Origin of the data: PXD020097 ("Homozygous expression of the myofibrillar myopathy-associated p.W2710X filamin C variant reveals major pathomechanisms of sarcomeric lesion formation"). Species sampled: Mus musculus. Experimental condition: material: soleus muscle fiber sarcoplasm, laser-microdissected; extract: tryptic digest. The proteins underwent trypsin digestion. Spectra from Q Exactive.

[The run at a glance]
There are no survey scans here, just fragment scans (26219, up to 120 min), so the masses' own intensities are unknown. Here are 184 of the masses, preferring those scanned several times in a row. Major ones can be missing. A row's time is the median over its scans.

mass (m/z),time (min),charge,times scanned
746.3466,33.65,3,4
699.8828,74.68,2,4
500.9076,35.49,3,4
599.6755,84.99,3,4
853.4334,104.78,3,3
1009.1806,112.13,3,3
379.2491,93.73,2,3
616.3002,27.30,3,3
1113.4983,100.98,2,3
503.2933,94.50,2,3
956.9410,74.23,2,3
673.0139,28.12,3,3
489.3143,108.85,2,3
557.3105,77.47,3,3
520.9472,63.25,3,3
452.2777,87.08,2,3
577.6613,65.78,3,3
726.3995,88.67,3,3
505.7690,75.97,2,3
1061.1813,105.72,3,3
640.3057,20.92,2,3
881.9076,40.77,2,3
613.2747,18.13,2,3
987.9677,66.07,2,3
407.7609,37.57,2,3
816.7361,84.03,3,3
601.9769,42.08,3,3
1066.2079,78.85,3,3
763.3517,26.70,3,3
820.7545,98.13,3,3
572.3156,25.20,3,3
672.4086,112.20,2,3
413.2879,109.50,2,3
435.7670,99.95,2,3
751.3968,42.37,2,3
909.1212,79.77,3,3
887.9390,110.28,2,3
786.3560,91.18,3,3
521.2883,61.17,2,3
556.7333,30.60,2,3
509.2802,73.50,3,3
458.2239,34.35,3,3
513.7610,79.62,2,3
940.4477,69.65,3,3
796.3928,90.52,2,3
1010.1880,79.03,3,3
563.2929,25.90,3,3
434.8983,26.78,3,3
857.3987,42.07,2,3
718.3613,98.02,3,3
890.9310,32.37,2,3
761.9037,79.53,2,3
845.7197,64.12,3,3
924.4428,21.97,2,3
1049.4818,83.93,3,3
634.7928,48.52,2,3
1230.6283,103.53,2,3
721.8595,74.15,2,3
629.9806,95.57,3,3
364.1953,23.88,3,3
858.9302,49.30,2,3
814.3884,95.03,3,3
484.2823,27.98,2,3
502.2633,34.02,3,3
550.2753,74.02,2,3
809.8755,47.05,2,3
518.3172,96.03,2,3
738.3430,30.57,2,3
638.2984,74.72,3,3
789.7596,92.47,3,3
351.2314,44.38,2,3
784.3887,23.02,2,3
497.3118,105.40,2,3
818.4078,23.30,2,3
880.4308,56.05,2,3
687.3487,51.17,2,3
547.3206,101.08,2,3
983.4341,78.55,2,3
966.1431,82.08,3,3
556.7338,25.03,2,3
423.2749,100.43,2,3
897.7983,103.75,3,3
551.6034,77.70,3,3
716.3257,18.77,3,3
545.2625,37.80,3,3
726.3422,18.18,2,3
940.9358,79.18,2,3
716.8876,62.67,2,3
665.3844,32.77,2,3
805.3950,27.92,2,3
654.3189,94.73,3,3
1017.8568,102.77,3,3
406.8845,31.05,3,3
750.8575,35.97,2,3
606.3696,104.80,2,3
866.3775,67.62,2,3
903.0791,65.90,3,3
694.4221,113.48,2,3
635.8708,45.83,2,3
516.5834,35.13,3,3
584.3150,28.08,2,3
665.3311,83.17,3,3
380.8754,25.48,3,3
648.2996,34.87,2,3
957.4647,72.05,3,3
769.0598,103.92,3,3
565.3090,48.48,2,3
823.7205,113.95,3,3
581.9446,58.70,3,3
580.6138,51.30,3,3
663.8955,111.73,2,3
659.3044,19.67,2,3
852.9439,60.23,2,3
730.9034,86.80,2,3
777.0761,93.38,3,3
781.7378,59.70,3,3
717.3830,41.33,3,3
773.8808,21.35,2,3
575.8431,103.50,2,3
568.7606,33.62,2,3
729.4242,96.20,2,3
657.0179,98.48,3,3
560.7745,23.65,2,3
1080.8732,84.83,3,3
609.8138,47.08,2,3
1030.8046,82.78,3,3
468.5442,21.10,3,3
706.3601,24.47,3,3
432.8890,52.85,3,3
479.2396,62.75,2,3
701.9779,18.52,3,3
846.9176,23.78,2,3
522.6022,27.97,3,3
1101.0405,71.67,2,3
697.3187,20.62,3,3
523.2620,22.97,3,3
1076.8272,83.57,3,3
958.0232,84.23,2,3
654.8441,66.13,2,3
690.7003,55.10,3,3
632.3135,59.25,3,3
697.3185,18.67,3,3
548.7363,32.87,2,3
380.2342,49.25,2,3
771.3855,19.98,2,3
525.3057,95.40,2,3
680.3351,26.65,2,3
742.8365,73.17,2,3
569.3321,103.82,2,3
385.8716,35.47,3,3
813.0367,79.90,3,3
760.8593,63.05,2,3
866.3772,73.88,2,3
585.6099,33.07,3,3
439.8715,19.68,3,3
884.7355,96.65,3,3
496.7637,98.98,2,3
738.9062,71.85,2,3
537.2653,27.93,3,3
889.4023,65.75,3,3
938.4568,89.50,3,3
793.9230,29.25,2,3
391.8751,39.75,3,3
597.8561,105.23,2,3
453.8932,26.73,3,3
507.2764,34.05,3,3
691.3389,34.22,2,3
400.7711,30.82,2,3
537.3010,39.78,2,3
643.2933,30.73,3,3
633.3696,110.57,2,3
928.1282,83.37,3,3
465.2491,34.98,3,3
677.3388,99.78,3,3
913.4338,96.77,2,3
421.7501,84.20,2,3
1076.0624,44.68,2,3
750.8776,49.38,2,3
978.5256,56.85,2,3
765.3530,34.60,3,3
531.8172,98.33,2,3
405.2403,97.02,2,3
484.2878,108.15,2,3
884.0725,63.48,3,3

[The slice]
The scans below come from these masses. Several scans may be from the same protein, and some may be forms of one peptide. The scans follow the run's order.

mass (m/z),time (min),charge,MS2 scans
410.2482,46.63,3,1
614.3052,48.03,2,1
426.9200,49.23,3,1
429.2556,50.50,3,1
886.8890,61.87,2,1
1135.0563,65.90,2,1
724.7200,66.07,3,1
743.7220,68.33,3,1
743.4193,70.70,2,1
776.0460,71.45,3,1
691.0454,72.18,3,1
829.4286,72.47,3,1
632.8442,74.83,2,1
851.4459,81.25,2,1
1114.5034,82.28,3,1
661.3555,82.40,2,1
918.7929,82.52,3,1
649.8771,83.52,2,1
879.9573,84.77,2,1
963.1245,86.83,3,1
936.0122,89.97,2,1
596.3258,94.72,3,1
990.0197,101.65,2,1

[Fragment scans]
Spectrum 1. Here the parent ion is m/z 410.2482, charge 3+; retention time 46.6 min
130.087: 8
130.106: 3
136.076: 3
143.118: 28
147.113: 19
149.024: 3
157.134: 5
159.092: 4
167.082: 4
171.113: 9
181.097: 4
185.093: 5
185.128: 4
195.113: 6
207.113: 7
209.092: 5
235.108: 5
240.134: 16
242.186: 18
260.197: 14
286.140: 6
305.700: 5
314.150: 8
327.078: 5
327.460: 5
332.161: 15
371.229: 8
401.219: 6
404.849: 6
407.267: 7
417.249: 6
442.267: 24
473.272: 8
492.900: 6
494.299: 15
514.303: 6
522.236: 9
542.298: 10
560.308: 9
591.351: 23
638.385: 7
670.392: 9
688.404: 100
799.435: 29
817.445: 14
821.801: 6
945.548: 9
Peaks accounted for:
* 147.113 = y1+
* 260.197 = y2+
* 407.267 = y3+
* 494.299 = y4+
* 591.351 = y5+
* 688.404 = y6+
* 817.445 = y7+
* 945.548 = y8+
* 473.272 = y8++
* 171.113 = b2+
* 638.385 = b6+
* 130.087 = y1-NH3+
* 242.186 = y2-H2O+
* 670.392 = y6-H2O+
* 799.435 = y7-H2O+
* 143.118 = a2+
* 157.134 = AL-CO internal
* 167.082 = PS-H2O internal
* 185.093 = PS internal
* 185.128 = AL internal
* 195.113 = PP internal
* 207.113 = SF-CO internal
* 235.108 = SF internal
* 314.150 = PSF-H2O internal
* 332.161 = PSF internal
* 371.229 = LKE internal
* 442.267 = ALKE internal
* 542.298 = PPSFI internal
Ranking:
1. VALKEPPSFIK (prob. 0.99)

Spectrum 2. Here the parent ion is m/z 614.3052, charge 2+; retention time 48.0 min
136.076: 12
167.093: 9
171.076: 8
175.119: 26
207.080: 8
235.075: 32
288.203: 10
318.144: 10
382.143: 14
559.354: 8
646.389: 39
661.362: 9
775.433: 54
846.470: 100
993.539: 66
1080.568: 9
Peaks accounted for:
* 175.119 = y1+
* 288.203 = y2+
* 559.354 = y5+
* 646.389 = y6+
* 775.433 = y7+
* 846.470 = y8+
* 993.539 = y9+
* 1080.568 = y10+
* 235.075 = b2+
* 382.143 = b3+
* 171.076 = b2-CH4SO+
* 318.144 = b3-CH4SO+
* 207.080 = a2+
Ranking:
1. M[Oxidation]SFAESTAVLR (prob. 0.99)

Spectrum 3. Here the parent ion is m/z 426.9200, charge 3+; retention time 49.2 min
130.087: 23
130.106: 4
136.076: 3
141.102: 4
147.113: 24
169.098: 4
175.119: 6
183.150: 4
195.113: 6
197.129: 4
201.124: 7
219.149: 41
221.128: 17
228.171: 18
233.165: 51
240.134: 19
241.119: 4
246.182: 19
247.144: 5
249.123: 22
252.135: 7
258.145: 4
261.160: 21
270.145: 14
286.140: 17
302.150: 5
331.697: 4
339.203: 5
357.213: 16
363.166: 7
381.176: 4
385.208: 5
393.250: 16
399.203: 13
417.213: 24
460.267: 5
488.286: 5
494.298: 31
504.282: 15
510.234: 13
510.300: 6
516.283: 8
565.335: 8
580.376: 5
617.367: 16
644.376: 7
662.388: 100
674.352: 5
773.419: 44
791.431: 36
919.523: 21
Peaks accounted for:
* 147.113 = y1+
* 246.182 = y2+
* 393.250 = y3+
* 197.129 = y3++
* 494.298 = y4+
* 565.335 = y5+
* 662.388 = y6+
* 331.697 = y6++
* 791.431 = y7+
* 919.523 = y8+
* 460.267 = y8++
* 261.160 = b2+
* 617.367 = b5+
* 130.087 = y1-NH3+
* 228.171 = y2-H2O+
* 644.376 = y6-H2O+
* 773.419 = y7-H2O+
* 233.165 = a2+
* 141.102 = PA-CO internal
* 169.098 = PA internal
* 219.149 = FV-CO internal
* 221.128 = TF-CO internal
* 240.134 = KE-H2O internal
* 247.144 = FV internal
* 249.123 = TF internal
* 252.135 = PAT-H2O internal
* 258.145 = KE internal
* 270.145 = PAT internal
* 339.203 = VKE-H2O internal
* 357.213 = VKE internal
* 417.213 = PATF internal
* 504.282 = FVKE internal
* 516.283 = PATFV internal
Ranking:
1. LFVKEPATFVK (prob. 0.99)

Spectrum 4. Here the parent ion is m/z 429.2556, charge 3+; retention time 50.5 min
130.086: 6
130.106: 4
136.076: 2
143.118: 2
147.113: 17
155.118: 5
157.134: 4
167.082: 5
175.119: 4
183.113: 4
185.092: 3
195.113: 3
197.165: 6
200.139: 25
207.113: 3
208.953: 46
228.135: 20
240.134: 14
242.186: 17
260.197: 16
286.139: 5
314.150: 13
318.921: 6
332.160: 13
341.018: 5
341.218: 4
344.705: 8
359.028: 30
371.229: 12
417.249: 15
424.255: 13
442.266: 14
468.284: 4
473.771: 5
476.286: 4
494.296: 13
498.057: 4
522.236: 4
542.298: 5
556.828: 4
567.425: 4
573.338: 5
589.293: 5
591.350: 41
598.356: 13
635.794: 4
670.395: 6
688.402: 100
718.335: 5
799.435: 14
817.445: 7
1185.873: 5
Relative to scan 1, the neutral mass is about 57.02 Da heavier. Recurring here: that scan's y1+, y2+, y4+, y5+, y6+ and y7+. Moved by the same mass: that scan's b2+ to 228.135.
Peaks accounted for:
* 147.113 = y1+
* 260.197 = y2+
* 494.296 = y4+
* 591.350 = y5+
* 688.402 = y6+
* 344.705 = y6++
* 817.445 = y7+
* 228.135 = b2+
* 341.218 = b3+
* 598.356 = b5+
* 130.086 = y1-NH3+
* 242.186 = y2-H2O+
* 476.286 = y4-H2O+
* 573.338 = y5-H2O+
* 670.395 = y6-H2O+
* 799.435 = y7-H2O+
* 200.139 = a2+
* 167.082 = PS-H2O internal
* 185.092 = PS internal
* 195.113 = PP internal
* 314.150 = PSF-H2O internal
* 332.160 = PSF internal
* 371.229 = LKE internal
* 442.266 = ALKE internal
* 468.284 = LKEP internal
* 542.298 = PPSFI internal
Ranking:
1. [Carbamidomethyl]-VALKEPPSFIK (prob. 0.75)
2. other (prob. 0.25)

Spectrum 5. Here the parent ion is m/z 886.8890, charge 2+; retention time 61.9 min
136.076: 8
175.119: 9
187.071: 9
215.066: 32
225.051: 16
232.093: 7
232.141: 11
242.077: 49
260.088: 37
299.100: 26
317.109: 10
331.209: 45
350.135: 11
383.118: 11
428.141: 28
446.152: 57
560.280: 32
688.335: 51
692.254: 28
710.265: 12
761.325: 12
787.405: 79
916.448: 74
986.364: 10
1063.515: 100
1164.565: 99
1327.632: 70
Peaks accounted for:
* 175.119 = y1+
* 232.141 = y2+
* 331.209 = y3+
* 560.280 = y5+
* 688.335 = y6+
* 787.405 = y7+
* 916.448 = y8+
* 1063.515 = y9+
* 1164.565 = y10+
* 1327.632 = y11+
* 260.088 = b2+
* 317.109 = b3+
* 446.152 = b4+
* 710.265 = b6+
* 242.077 = b2-H2O+
* 299.100 = b3-H2O+
* 428.141 = b4-H2O+
* 692.254 = b6-H2O+
* 232.093 = a2+
* 187.071 = GE internal
* 350.135 = GEY internal
* 136.076 = imm(Y)
Ranking:
1. [Carbamidomethyl]-DSGEYTFEVQNDVGR (prob. 0.70)
2. other (prob. 0.30)

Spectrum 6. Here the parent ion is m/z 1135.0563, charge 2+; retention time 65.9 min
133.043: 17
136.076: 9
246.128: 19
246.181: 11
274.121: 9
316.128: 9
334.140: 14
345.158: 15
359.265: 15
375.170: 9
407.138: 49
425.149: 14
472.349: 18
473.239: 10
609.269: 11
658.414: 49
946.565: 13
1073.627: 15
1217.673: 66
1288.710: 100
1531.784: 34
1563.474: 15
Peaks accounted for:
* 246.181 = y2+
* 359.265 = y3+
* 472.349 = y4+
* 658.414 = y6+
* 1073.627 = y10+
* 1217.673 = y12+
* 1288.710 = y13+
* 1531.784 = y15+
* 425.149 = b3+
* 609.269 = b5+
* 407.138 = b3-H2O+
* 246.128 = C[Carbamidomethyl]L-CO internal
* 274.121 = C[Carbamidomethyl]L internal
* 345.158 = C[Carbamidomethyl]LA internal
* 375.170 = TC[Carbamidomethyl]L internal
* 133.043 = imm(C(cam))
* 136.076 = imm(Y)
Ranking:
1. YTC[Carbamidomethyl]LAENEAGSQTSVGELIVK (prob. 0.99)

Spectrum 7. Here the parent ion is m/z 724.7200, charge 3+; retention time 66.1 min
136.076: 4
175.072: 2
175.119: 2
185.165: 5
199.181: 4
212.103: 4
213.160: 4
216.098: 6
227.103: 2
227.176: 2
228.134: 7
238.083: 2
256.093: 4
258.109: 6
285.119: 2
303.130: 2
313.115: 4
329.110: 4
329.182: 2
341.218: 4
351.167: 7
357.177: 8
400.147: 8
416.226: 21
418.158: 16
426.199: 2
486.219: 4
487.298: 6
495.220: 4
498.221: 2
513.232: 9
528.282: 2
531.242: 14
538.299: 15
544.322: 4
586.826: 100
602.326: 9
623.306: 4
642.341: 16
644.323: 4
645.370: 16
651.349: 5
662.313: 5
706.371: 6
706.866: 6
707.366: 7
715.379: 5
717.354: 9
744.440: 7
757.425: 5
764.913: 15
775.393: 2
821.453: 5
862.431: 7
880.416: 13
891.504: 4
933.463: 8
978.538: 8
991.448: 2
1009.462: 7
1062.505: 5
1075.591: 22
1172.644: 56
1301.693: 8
Peaks accounted for:
* 175.119 = y1+
* 416.226 = y4+
* 544.322 = y5+
* 645.370 = y6+
* 744.440 = y7+
* 891.504 = y8+
* 978.538 = y9+
* 1075.591 = y10+
* 538.299 = y10++
* 1172.644 = y11+
* 586.826 = y11++
* 1301.693 = y12+
* 651.349 = y12++
* 715.379 = y13++
* 764.913 = y14++
* 821.453 = y15++
* 418.158 = b5+
* 531.242 = b6+
* 644.323 = b7+
* 642.341 = y12-H2O++
* 706.371 = y13-H2O++
* 706.866 = y13-NH3++
* 329.110 = b4-H2O+
* 400.147 = b5-H2O+
* 513.232 = b6-H2O+
* 175.072 = a2+
* 185.165 = IV-CO internal
* 199.181 = LI-CO internal
* 213.160 = IV internal
* 216.098 = SGA internal
* 227.103 = EP internal
* 227.176 = LI internal
* 228.134 = VQ internal
* 258.109 = QE internal
* 303.130 = SSGA internal
* 329.182 = SGAL internal
* 341.218 = IVQ internal
* 357.177 = VQE internal
* 528.282 = PPSFV internal
* 707.366 = y13-NH3++ isotope
Ranking:
1. DSSGALIVQEPPSFVTKPGSR (prob. 0.90)

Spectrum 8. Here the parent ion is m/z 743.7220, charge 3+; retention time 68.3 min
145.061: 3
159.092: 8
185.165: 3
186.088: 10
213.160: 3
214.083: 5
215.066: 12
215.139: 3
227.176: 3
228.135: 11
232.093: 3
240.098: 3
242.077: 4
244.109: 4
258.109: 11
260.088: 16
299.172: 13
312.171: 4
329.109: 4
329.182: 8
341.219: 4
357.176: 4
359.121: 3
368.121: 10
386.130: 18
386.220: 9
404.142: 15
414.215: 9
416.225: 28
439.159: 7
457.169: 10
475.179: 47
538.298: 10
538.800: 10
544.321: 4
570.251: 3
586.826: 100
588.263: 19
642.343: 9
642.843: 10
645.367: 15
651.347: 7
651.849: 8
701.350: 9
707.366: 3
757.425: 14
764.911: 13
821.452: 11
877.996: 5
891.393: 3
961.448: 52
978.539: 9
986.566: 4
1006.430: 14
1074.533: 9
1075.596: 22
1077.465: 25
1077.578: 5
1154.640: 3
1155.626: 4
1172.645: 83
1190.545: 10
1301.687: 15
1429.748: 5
Relative to scan 7, the neutral mass is about 57.01 Da heavier. Shared peaks include scan 7's y10+, y10++, y11+, y11++, y12+, y12++, y14++ and y15++.
Peaks accounted for:
* 416.225 = y4+
* 544.321 = y5+
* 645.367 = y6+
* 978.539 = y9+
* 1075.596 = y10+
* 538.298 = y10++
* 1172.645 = y11+
* 586.826 = y11++
* 1301.687 = y12+
* 651.347 = y12++
* 1429.748 = y13+
* 764.911 = y14++
* 821.452 = y15++
* 877.996 = y16++
* 260.088 = b2+
* 404.142 = b4+
* 475.179 = b5+
* 588.263 = b6+
* 701.350 = b7+
* 1154.640 = y11-H2O+
* 1155.626 = y11-NH3+
* 642.343 = y12-H2O++
* 242.077 = b2-H2O+
* 329.109 = b3-H2O+
* 386.130 = b4-H2O+
* 457.169 = b5-H2O+
* 570.251 = b6-H2O+
* 145.061 = a1+
* 232.093 = a2+
* 185.165 = IV-CO internal
* 213.160 = IV internal
* 227.176 = LI internal
* 228.135 = VQ internal
* 240.098 = QE-H2O internal
* 258.109 = QE internal
* 329.182 = SGAL internal
* 341.219 = IVQ internal
* 357.176 = VQE internal
* 538.800 = y10++ isotope
* 642.843 = y12-H2O++ isotope
* 651.849 = y12++ isotope
Ranking:
1. [Carbamidomethyl]-DSSGALIVQEPPSFVTKPGSR (prob. 0.70)
2. other (prob. 0.30)

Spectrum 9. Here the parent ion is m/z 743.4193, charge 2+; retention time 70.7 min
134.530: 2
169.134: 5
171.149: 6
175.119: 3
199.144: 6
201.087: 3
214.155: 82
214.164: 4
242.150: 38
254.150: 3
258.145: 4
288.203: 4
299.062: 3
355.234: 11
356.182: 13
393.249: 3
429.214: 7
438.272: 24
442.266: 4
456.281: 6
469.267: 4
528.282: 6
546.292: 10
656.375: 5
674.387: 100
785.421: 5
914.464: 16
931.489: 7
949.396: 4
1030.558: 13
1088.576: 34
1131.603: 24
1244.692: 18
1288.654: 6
Peaks accounted for:
* 393.249 = y3+
* 674.387 = y6+
* 931.489 = y8+
* 1030.558 = y9+
* 1131.603 = y10+
* 1244.692 = y11+
* 242.150 = b2+
* 355.234 = b3+
* 456.281 = b4+
* 656.375 = y6-H2O+
* 785.421 = y7-H2O+
* 914.464 = y8-NH3+
* 438.272 = b4-H2O+
* 214.155 = a2+
* 429.214 = PPSF internal
* 442.266 = LTVQ internal
* 528.282 = PPSFV internal
Ranking:
1. [Carbamidomethyl]-ALLTVQEPPSFVK (prob. 0.70)
2. other (prob. 0.30)

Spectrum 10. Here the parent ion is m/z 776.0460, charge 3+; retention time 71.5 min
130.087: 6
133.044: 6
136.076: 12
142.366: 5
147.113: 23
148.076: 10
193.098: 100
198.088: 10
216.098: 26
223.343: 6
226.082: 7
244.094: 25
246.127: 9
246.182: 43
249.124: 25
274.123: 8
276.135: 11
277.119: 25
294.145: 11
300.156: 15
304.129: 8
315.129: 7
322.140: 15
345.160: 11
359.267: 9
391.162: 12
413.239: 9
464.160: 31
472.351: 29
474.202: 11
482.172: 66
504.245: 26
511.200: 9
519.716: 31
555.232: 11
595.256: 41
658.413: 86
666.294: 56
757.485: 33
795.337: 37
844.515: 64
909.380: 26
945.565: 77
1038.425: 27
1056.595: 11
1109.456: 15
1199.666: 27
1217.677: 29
Against scan 6, this peptide measures about 57.02 Da heavier. The peaks in common include that scan's y2+, y3+, y4+, y6+ and y12+. Shifted by that mass: scan 6's b3+ to 482.172, b5+ to 666.294.
Peaks accounted for:
* 147.113 = y1+
* 246.182 = y2+
* 359.267 = y3+
* 472.351 = y4+
* 658.413 = y6+
* 757.485 = y7+
* 844.515 = y8+
* 945.565 = y9+
* 1217.677 = y12+
* 322.140 = b2+
* 482.172 = b3+
* 595.256 = b4+
* 666.294 = b5+
* 795.337 = b6+
* 909.380 = b7+
* 1038.425 = b8+
* 1109.456 = b9+
* 130.087 = y1-NH3+
* 1056.595 = y10-NH3+
* 1199.666 = y12-H2O+
* 304.129 = b2-H2O+
* 464.160 = b3-H2O+
* 193.098 = a1+
* 294.145 = a2+
* 198.088 = SQ-H2O internal
* 216.098 = SQ internal
* 226.082 = EN-H2O internal
* 244.094 = EN internal
* 246.127 = C[Carbamidomethyl]L-CO internal
* 274.123 = C[Carbamidomethyl]L internal
* 300.156 = GEL internal
* 315.129 = AEN internal
* 345.160 = C[Carbamidomethyl]LA internal
* 413.239 = GELI internal
* 474.202 = C[Carbamidomethyl]LAE internal
* 133.044 = imm(C(cam))
* 136.076 = imm(Y)
Ranking:
1. [Carbamidomethyl]-YTC[Carbamidomethyl]LAENEAGSQTSVGELIVK (prob. 0.75)
2. other (prob. 0.25)

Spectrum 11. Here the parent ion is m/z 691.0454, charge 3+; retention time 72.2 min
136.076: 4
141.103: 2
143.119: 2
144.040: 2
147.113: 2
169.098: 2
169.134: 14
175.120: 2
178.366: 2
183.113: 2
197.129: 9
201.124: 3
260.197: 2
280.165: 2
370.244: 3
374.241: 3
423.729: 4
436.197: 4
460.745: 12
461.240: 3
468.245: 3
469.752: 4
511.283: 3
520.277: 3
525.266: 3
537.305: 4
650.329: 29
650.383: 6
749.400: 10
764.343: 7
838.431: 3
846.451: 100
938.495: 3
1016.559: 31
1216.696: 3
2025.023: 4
Peaks accounted for:
* 175.120 = y1+
* 436.197 = y3+
* 650.329 = y5+
* 749.400 = y6+
* 846.451 = y7+
* 423.729 = y7++
* 1016.559 = y9+
* 370.244 = b3+
* 468.245 = b4-NH3+
* 838.431 = b7-NH3+
* 938.495 = b8-H2O+
* 469.752 = b8-H2O++
* 169.134 = PV-CO internal
* 183.113 = TV-H2O internal
* 197.129 = PV internal
* 201.124 = TV internal
Ranking:
1. QLKDIEQTVGLPVTLTC[Carbamidomethyl]R (prob. 0.90)

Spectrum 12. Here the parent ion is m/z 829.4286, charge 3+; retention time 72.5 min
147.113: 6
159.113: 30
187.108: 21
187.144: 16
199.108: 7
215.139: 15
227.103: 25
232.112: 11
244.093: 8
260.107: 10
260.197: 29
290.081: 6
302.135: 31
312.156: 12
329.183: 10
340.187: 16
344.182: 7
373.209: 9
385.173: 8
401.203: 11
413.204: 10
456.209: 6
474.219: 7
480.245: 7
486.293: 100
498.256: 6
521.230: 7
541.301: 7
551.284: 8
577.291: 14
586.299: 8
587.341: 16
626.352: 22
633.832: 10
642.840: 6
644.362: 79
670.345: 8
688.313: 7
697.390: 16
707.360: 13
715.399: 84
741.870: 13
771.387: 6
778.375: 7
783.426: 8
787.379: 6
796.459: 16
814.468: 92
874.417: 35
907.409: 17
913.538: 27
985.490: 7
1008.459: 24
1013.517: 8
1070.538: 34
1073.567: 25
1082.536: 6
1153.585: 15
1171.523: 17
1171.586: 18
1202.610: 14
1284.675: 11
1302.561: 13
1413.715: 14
Peaks accounted for:
* 147.113 = y1+
* 260.197 = y2+
* 486.293 = y4+
* 587.341 = y5+
* 644.362 = y6+
* 715.399 = y7+
* 814.468 = y8+
* 913.538 = y9+
* 1073.567 = y10+
* 1202.610 = y11+
* 187.108 = b2+
* 302.135 = b3+
* 401.203 = b4+
* 874.417 = b8+
* 1070.538 = b10+
* 1171.586 = b11+
* 586.299 = b11++
* 1284.675 = b12+
* 642.840 = b12++
* 1413.715 = b13+
* 707.360 = b13++
* 787.379 = b14++
* 626.352 = y6-H2O+
* 697.390 = y7-H2O+
* 796.459 = y8-H2O+
* 1153.585 = b11-H2O+
* 577.291 = b11-H2O++
* 633.832 = b12-H2O++
* 778.375 = b14-H2O++
* 159.113 = a2+
* 373.209 = a4+
* 187.144 = TL-CO internal
* 199.108 = TP internal
* 215.139 = TL internal
* 227.103 = PE internal
* 232.112 = C[Carbamidomethyl]V-CO internal
* 260.107 = C[Carbamidomethyl]V internal
* 290.081 = EC[Carbamidomethyl] internal
* 312.156 = DPV internal
* 329.183 = VAGT internal
* 340.187 = PEL internal
* 344.182 = TLE internal
* 385.173 = GTPE internal
* 413.204 = DPVT internal
* 474.219 = TEKD internal
Ranking:
1. SVDVTEKDPVTLEC[Carbamidomethyl]VVAGTPELK (prob. 0.99)

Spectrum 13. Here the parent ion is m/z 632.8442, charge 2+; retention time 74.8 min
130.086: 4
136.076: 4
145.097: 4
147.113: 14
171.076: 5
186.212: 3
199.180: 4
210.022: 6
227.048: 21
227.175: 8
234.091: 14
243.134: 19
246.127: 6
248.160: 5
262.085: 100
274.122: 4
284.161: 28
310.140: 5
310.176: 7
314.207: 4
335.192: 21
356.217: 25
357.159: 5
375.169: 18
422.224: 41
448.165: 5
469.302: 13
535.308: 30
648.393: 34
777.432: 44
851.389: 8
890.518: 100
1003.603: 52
Peaks accounted for:
* 147.113 = y1+
* 248.160 = y2+
* 335.192 = y3+
* 422.224 = y4+
* 535.308 = y5+
* 648.393 = y6+
* 777.432 = y7+
* 890.518 = y8+
* 1003.603 = y9+
* 262.085 = b2+
* 375.169 = b3+
* 130.086 = y1-NH3+
* 357.159 = b3-H2O+
* 234.091 = a2+
* 199.180 = IL-CO internal
* 227.175 = IL internal
* 243.134 = LE internal
* 246.127 = C[Carbamidomethyl]I-CO internal
* 274.122 = C[Carbamidomethyl]I internal
* 314.207 = ILS internal
* 356.217 = ILE internal
* 469.302 = ILEI internal
Ranking:
1. TC[Carbamidomethyl]ILEILSSTK (prob. 0.99)

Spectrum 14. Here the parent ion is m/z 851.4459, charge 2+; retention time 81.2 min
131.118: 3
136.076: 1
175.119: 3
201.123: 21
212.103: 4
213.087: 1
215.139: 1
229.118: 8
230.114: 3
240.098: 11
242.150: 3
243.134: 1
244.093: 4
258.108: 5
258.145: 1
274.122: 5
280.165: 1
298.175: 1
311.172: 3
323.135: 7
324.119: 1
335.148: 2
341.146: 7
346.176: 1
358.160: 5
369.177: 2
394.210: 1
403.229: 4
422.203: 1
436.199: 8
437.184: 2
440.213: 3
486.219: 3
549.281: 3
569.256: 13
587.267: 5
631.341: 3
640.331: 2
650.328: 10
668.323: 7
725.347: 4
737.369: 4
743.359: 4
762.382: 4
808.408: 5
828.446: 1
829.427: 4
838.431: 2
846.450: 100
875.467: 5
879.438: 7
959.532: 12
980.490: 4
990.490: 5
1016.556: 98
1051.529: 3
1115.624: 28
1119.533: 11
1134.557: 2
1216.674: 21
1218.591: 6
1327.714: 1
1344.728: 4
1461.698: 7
Against scan 11, this peptide measures about 369.24 Da lighter. Shared peaks include that scan's y1+, y3+, y5+, y7+ and y9+.
Peaks accounted for:
* 175.119 = y1+
* 335.148 = y2+
* 436.199 = y3+
* 549.281 = y4+
* 650.328 = y5+
* 846.450 = y7+
* 959.532 = y8+
* 1016.556 = y9+
* 1115.624 = y10+
* 1216.674 = y11+
* 1344.728 = y12+
* 229.118 = b2+
* 358.160 = b3+
* 486.219 = b4+
* 587.267 = b5+
* 743.359 = b7+
* 828.446 = y7-H2O+
* 829.427 = y7-NH3+
* 1327.714 = y12-NH3+
* 569.256 = b5-H2O+
* 668.323 = b6-H2O+
* 725.347 = b7-H2O+
* 838.431 = b8-H2O+
* 201.123 = a2+
* 212.103 = QT-H2O internal
* 215.139 = TL internal
* 230.114 = QT internal
* 240.098 = EQ-H2O internal
* 243.134 = IE internal
* 258.108 = EQ internal
* 258.145 = TVG internal
* 280.165 = PVT-H2O internal
* 298.175 = PVT internal
Ranking:
1. DIEQTVGLPVTLTC[Carbamidomethyl]R (prob. 0.99)

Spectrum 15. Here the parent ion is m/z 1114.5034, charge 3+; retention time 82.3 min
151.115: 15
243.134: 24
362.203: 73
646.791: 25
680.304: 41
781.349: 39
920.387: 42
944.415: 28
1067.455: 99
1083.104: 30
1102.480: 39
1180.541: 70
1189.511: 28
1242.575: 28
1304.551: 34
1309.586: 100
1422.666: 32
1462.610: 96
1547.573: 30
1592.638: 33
Peaks accounted for:
* 362.203 = y3+
* 680.304 = y6+
* 781.349 = y7+
* 944.415 = y8+
* 1102.480 = y10+
* 1189.511 = y11+
* 1304.551 = y12+
* 1462.610 = y14+
* 920.387 = b8+
* 1067.455 = b9+
* 1180.541 = b10+
* 1309.586 = b11+
* 1422.666 = b12+
* 243.134 = LE internal
Ranking:
1. FSFHDNTAFLEISQLEGTDSGTYTC[Carbamidomethyl]SATNK (prob. 0.90)

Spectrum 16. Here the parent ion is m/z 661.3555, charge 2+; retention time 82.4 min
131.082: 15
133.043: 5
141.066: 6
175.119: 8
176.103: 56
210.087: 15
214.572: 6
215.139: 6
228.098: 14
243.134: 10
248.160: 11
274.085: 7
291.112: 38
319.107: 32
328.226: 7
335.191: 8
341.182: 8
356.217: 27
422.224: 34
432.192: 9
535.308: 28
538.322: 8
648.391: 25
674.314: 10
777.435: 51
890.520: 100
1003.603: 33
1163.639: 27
Compared with scan 13, the neutral mass is about 57.02 Da heavier. Recurring here: scan 13's y2+, y3+, y4+, y5+, y6+, y7+, y8+ and y9+. Moved by the same mass: that scan's b2+ to 319.107, b3+ to 432.192.
Peaks accounted for:
* 248.160 = y2+
* 335.191 = y3+
* 422.224 = y4+
* 535.308 = y5+
* 648.391 = y6+
* 777.435 = y7+
* 890.520 = y8+
* 1003.603 = y9+
* 1163.639 = y10+
* 319.107 = b2+
* 432.192 = b3+
* 674.314 = b5+
* 131.082 = a1+
* 291.112 = a2+
* 215.139 = LE-CO internal
* 243.134 = LE internal
* 356.217 = ILE internal
* 133.043 = imm(C(cam))
Ranking:
1. [Carbamidomethyl]-TC[Carbamidomethyl]ILEILSSTK (prob. 0.80)
2. other (prob. 0.20)

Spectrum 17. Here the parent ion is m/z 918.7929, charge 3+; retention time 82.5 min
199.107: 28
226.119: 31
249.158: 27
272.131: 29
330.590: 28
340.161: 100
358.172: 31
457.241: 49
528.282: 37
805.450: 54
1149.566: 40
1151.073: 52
Peaks accounted for:
* 805.450 = y7+
* 1149.566 = y21++
* 358.172 = b3+
* 457.241 = b4+
* 528.282 = b5+
* 226.119 = b2-H2O+
* 340.161 = b3-H2O+
Ranking:
1. [Carbamidomethyl]-VSNVAGSVEC[Carbamidomethyl]SADLFVKEPATFIEK (prob. 0.40)
2. other (prob. 0.60)

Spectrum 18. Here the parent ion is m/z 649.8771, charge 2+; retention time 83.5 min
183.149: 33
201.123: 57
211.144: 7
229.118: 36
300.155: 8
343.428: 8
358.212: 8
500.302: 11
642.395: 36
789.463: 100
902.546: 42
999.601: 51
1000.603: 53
Peaks accounted for:
* 642.395 = y5+
* 789.463 = y6+
* 902.546 = y7+
* 999.601 = y8+
* 500.302 = y8++
* 229.118 = b2+
* 300.155 = b3+
* 201.123 = a2+
* 183.149 = PL-CO internal
* 211.144 = PL internal
* 358.212 = PLF internal
* 1000.603 = y8+ isotope
Ranking:
1. DIAPLFTK[Formyl]PLR (prob. 0.85)
2. DIAPLFT[Formyl]KPLR (prob. 0.05)
These differ only in where the modification sits.

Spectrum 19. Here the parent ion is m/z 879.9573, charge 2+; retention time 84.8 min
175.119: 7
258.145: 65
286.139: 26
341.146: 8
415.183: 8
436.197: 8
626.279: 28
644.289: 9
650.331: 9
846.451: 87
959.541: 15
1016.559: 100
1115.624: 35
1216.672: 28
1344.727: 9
Relative to scan 14, the neutral mass is about 57.02 Da heavier. The peaks in common include that scan's y3+, y5+, y7+, y8+, y9+, y10+, y11+ and y12+. Shifted by that mass: that scan's b2+ to 286.139, b3+ to 415.183, b5+ to 644.289.
Peaks accounted for:
* 175.119 = y1+
* 436.197 = y3+
* 650.331 = y5+
* 846.451 = y7+
* 959.541 = y8+
* 1016.559 = y9+
* 1115.624 = y10+
* 1216.672 = y11+
* 1344.727 = y12+
* 286.139 = b2+
* 415.183 = b3+
* 644.289 = b5+
* 626.279 = b5-H2O+
* 258.145 = a2+
Ranking:
1. [Carbamidomethyl]-DIEQTVGLPVTLTC[Carbamidomethyl]R (prob. 0.70)
2. other (prob. 0.30)

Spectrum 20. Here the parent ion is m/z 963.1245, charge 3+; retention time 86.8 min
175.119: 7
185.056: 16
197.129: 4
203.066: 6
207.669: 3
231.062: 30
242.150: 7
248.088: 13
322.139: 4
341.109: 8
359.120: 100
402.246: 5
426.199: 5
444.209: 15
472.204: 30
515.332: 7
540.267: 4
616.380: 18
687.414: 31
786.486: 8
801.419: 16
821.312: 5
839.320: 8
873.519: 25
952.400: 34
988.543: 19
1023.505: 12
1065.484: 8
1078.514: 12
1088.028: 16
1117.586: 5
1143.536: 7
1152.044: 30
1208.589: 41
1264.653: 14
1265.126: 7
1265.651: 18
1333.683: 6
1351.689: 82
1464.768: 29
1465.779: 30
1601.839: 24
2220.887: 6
Peaks accounted for:
* 175.119 = y1+
* 402.246 = y3+
* 515.332 = y4+
* 616.380 = y5+
* 687.414 = y6+
* 786.486 = y7+
* 873.519 = y8+
* 988.543 = y9+
* 1117.586 = y10+
* 1264.653 = y11+
* 1351.689 = y12+
* 1464.768 = y13+
* 1601.839 = y14+
* 801.419 = y14++
* 1152.044 = y20++
* 1208.589 = y21++
* 1265.126 = y22++
* 231.062 = b2+
* 359.120 = b3+
* 472.204 = b4+
* 1333.683 = y12-H2O+
* 1078.514 = y19-H2O++
* 1143.536 = y20-NH3++
* 341.109 = b3-H2O+
* 203.066 = a2+
* 444.209 = a4+
* 242.150 = QI internal
* 1265.651 = y11+ isotope
* 1465.779 = y13+ isotope
Ranking:
1. DDQILEEN[Deamidated]DNVHISFEDSVATLQVR (prob. 0.50)
2. DDQILEENDN[Deamidated]VHISFEDSVATLQVR (prob. 0.40)
These differ only in where the modification sits.

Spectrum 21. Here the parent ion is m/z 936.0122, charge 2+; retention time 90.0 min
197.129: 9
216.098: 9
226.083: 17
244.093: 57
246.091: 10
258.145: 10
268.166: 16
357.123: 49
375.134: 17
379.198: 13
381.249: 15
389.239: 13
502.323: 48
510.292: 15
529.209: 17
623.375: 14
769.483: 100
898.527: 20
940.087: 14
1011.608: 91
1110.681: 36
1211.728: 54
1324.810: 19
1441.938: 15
Peaks accounted for:
* 389.239 = y3+
* 502.323 = y4+
* 769.483 = y7+
* 898.527 = y8+
* 1011.608 = y9+
* 1110.681 = y10+
* 1211.728 = y11+
* 1324.810 = y12+
* 244.093 = b2+
* 375.134 = b3+
* 258.145 = y2-H2O+
* 226.083 = b2-H2O+
* 357.123 = b3-H2O+
* 529.209 = b5-H2O+
* 216.098 = a2+
* 246.091 = NM internal
* 268.166 = PAV internal
* 381.249 = PAVI internal
* 623.375 = PAVIIE internal
Ranking:
1. ENMATLTVLEPAVIIEK (prob. 0.99)

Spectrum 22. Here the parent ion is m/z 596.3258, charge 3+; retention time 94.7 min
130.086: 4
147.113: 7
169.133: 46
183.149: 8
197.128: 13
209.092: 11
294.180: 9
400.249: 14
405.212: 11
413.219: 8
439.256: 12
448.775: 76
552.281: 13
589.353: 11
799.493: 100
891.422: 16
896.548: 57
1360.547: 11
Peaks accounted for:
* 147.113 = y1+
* 589.353 = y5+
* 799.493 = y7+
* 400.249 = y7++
* 896.548 = y8+
* 448.775 = y8++
* 891.422 = b8+
* 130.086 = y1-NH3+
* 209.092 = b2-H2O+
* 405.212 = b4-H2O+
* 552.281 = b5-H2O+
* 169.133 = PV-CO internal
* 197.128 = PV internal
* 294.180 = PPV internal
* 439.256 = PIVE internal
Ranking:
1. EPPVFSSFPPIVETLK (prob. 0.90)

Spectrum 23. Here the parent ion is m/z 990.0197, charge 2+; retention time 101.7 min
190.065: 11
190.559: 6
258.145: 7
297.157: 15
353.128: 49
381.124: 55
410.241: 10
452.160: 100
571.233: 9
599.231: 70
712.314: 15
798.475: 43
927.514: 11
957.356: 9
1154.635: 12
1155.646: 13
Peaks accounted for:
* 798.475 = y7+
* 927.514 = y8+
* 1154.635 = y10+
* 381.124 = b2+
* 452.160 = b3+
* 599.231 = b4+
* 712.314 = b5+
* 258.145 = y2-H2O+
* 190.065 = a1+
* 353.128 = a2+
* 571.233 = a4+
* 297.157 = PAQ internal
* 410.241 = PAQI internal
* 1155.646 = y10+ isotope
Ranking:
1. [Carbamidomethyl]-C[Carbamidomethyl]YAFLLVQEPAQIIEK (prob. 0.40)
2. other (prob. 0.60)

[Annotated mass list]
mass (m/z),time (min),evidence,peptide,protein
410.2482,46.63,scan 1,VALKEPPSFIK,Ttn
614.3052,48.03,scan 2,M[Oxidation]SFAESTAVLR,Ttn
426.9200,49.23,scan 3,LFVKEPATFVK,Ttn
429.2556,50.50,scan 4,[Carbamidomethyl]-VALKEPPSFIK (uncertain),"Ttn, if the peptide is right"
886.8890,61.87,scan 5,[Carbamidomethyl]-DSGEYTFEVQNDVGR (uncertain),"Ttn, if the peptide is right"
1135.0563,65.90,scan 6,YTC[Carbamidomethyl]LAENEAGSQTSVGELIVK,Ttn
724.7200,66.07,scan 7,DSSGALIVQEPPSFVTKPGSR,Ttn
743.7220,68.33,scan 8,[Carbamidomethyl]-DSSGALIVQEPPSFVTKPGSR (uncertain),"Ttn, if the peptide is right"
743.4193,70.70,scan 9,[Carbamidomethyl]-ALLTVQEPPSFVK (uncertain),"Ttn, if the peptide is right"
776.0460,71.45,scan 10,[Carbamidomethyl]-YTC[Carbamidomethyl]LAENEAGSQTSVGELIVK (uncertain),"Ttn, if the peptide is right"
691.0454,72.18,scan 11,QLKDIEQTVGLPVTLTC[Carbamidomethyl]R,Ttn
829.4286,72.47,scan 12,SVDVTEKDPVTLEC[Carbamidomethyl]VVAGTPELK,Ttn
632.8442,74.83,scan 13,TC[Carbamidomethyl]ILEILSSTK,Ttn
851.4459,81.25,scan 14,DIEQTVGLPVTLTC[Carbamidomethyl]R,Ttn
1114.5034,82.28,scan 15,FSFHDNTAFLEISQLEGTDSGTYTC[Carbamidomethyl]SATNK,Ttn
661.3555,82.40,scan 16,[Carbamidomethyl]-TC[Carbamidomethyl]ILEILSSTK (uncertain),"Ttn, if the peptide is right"
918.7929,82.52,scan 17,[Carbamidomethyl]-VSNVAGSVEC[Carbamidomethyl]SADLFVKEPATFIEK (only a guess),"Ttn, if the peptide is right"
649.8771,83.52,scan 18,DIAPLFTK[Formyl]PLR (site uncertain),Ttn
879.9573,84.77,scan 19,[Carbamidomethyl]-DIEQTVGLPVTLTC[Carbamidomethyl]R (uncertain),"Ttn, if the peptide is right"
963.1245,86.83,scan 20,DDQILEEN[Deamidated]DNVHISFEDSVATLQVR (site uncertain),Ttn
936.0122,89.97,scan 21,ENMATLTVLEPAVIIEK,Ttn
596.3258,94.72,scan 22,EPPVFSSFPPIVETLK,Ttn
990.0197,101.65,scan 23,[Carbamidomethyl]-C[Carbamidomethyl]YAFLLVQEPAQIIEK (only a guess),"Ttn, if the peptide is right"

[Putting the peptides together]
- Scans 1, 2, 3, 6, 7, 11, 12, 13, 14, 15, 18, 20, 21 and 22: 14 peptides of Titin (Ttn, A2ASS6). These scans cover residues 4882-4902, 4998-5008, 5083-5103, 5236-5246, 5611-5640, 5930-5940, 5972-5996, 6037-6059, 6403-6418, 6581-6597, 6868-6878, 6928-6938 and 7068-7085 of its 35213 residues. Scans 4, 5, 8, 9, 10, 16, 17, 19 and 23 may belong here too.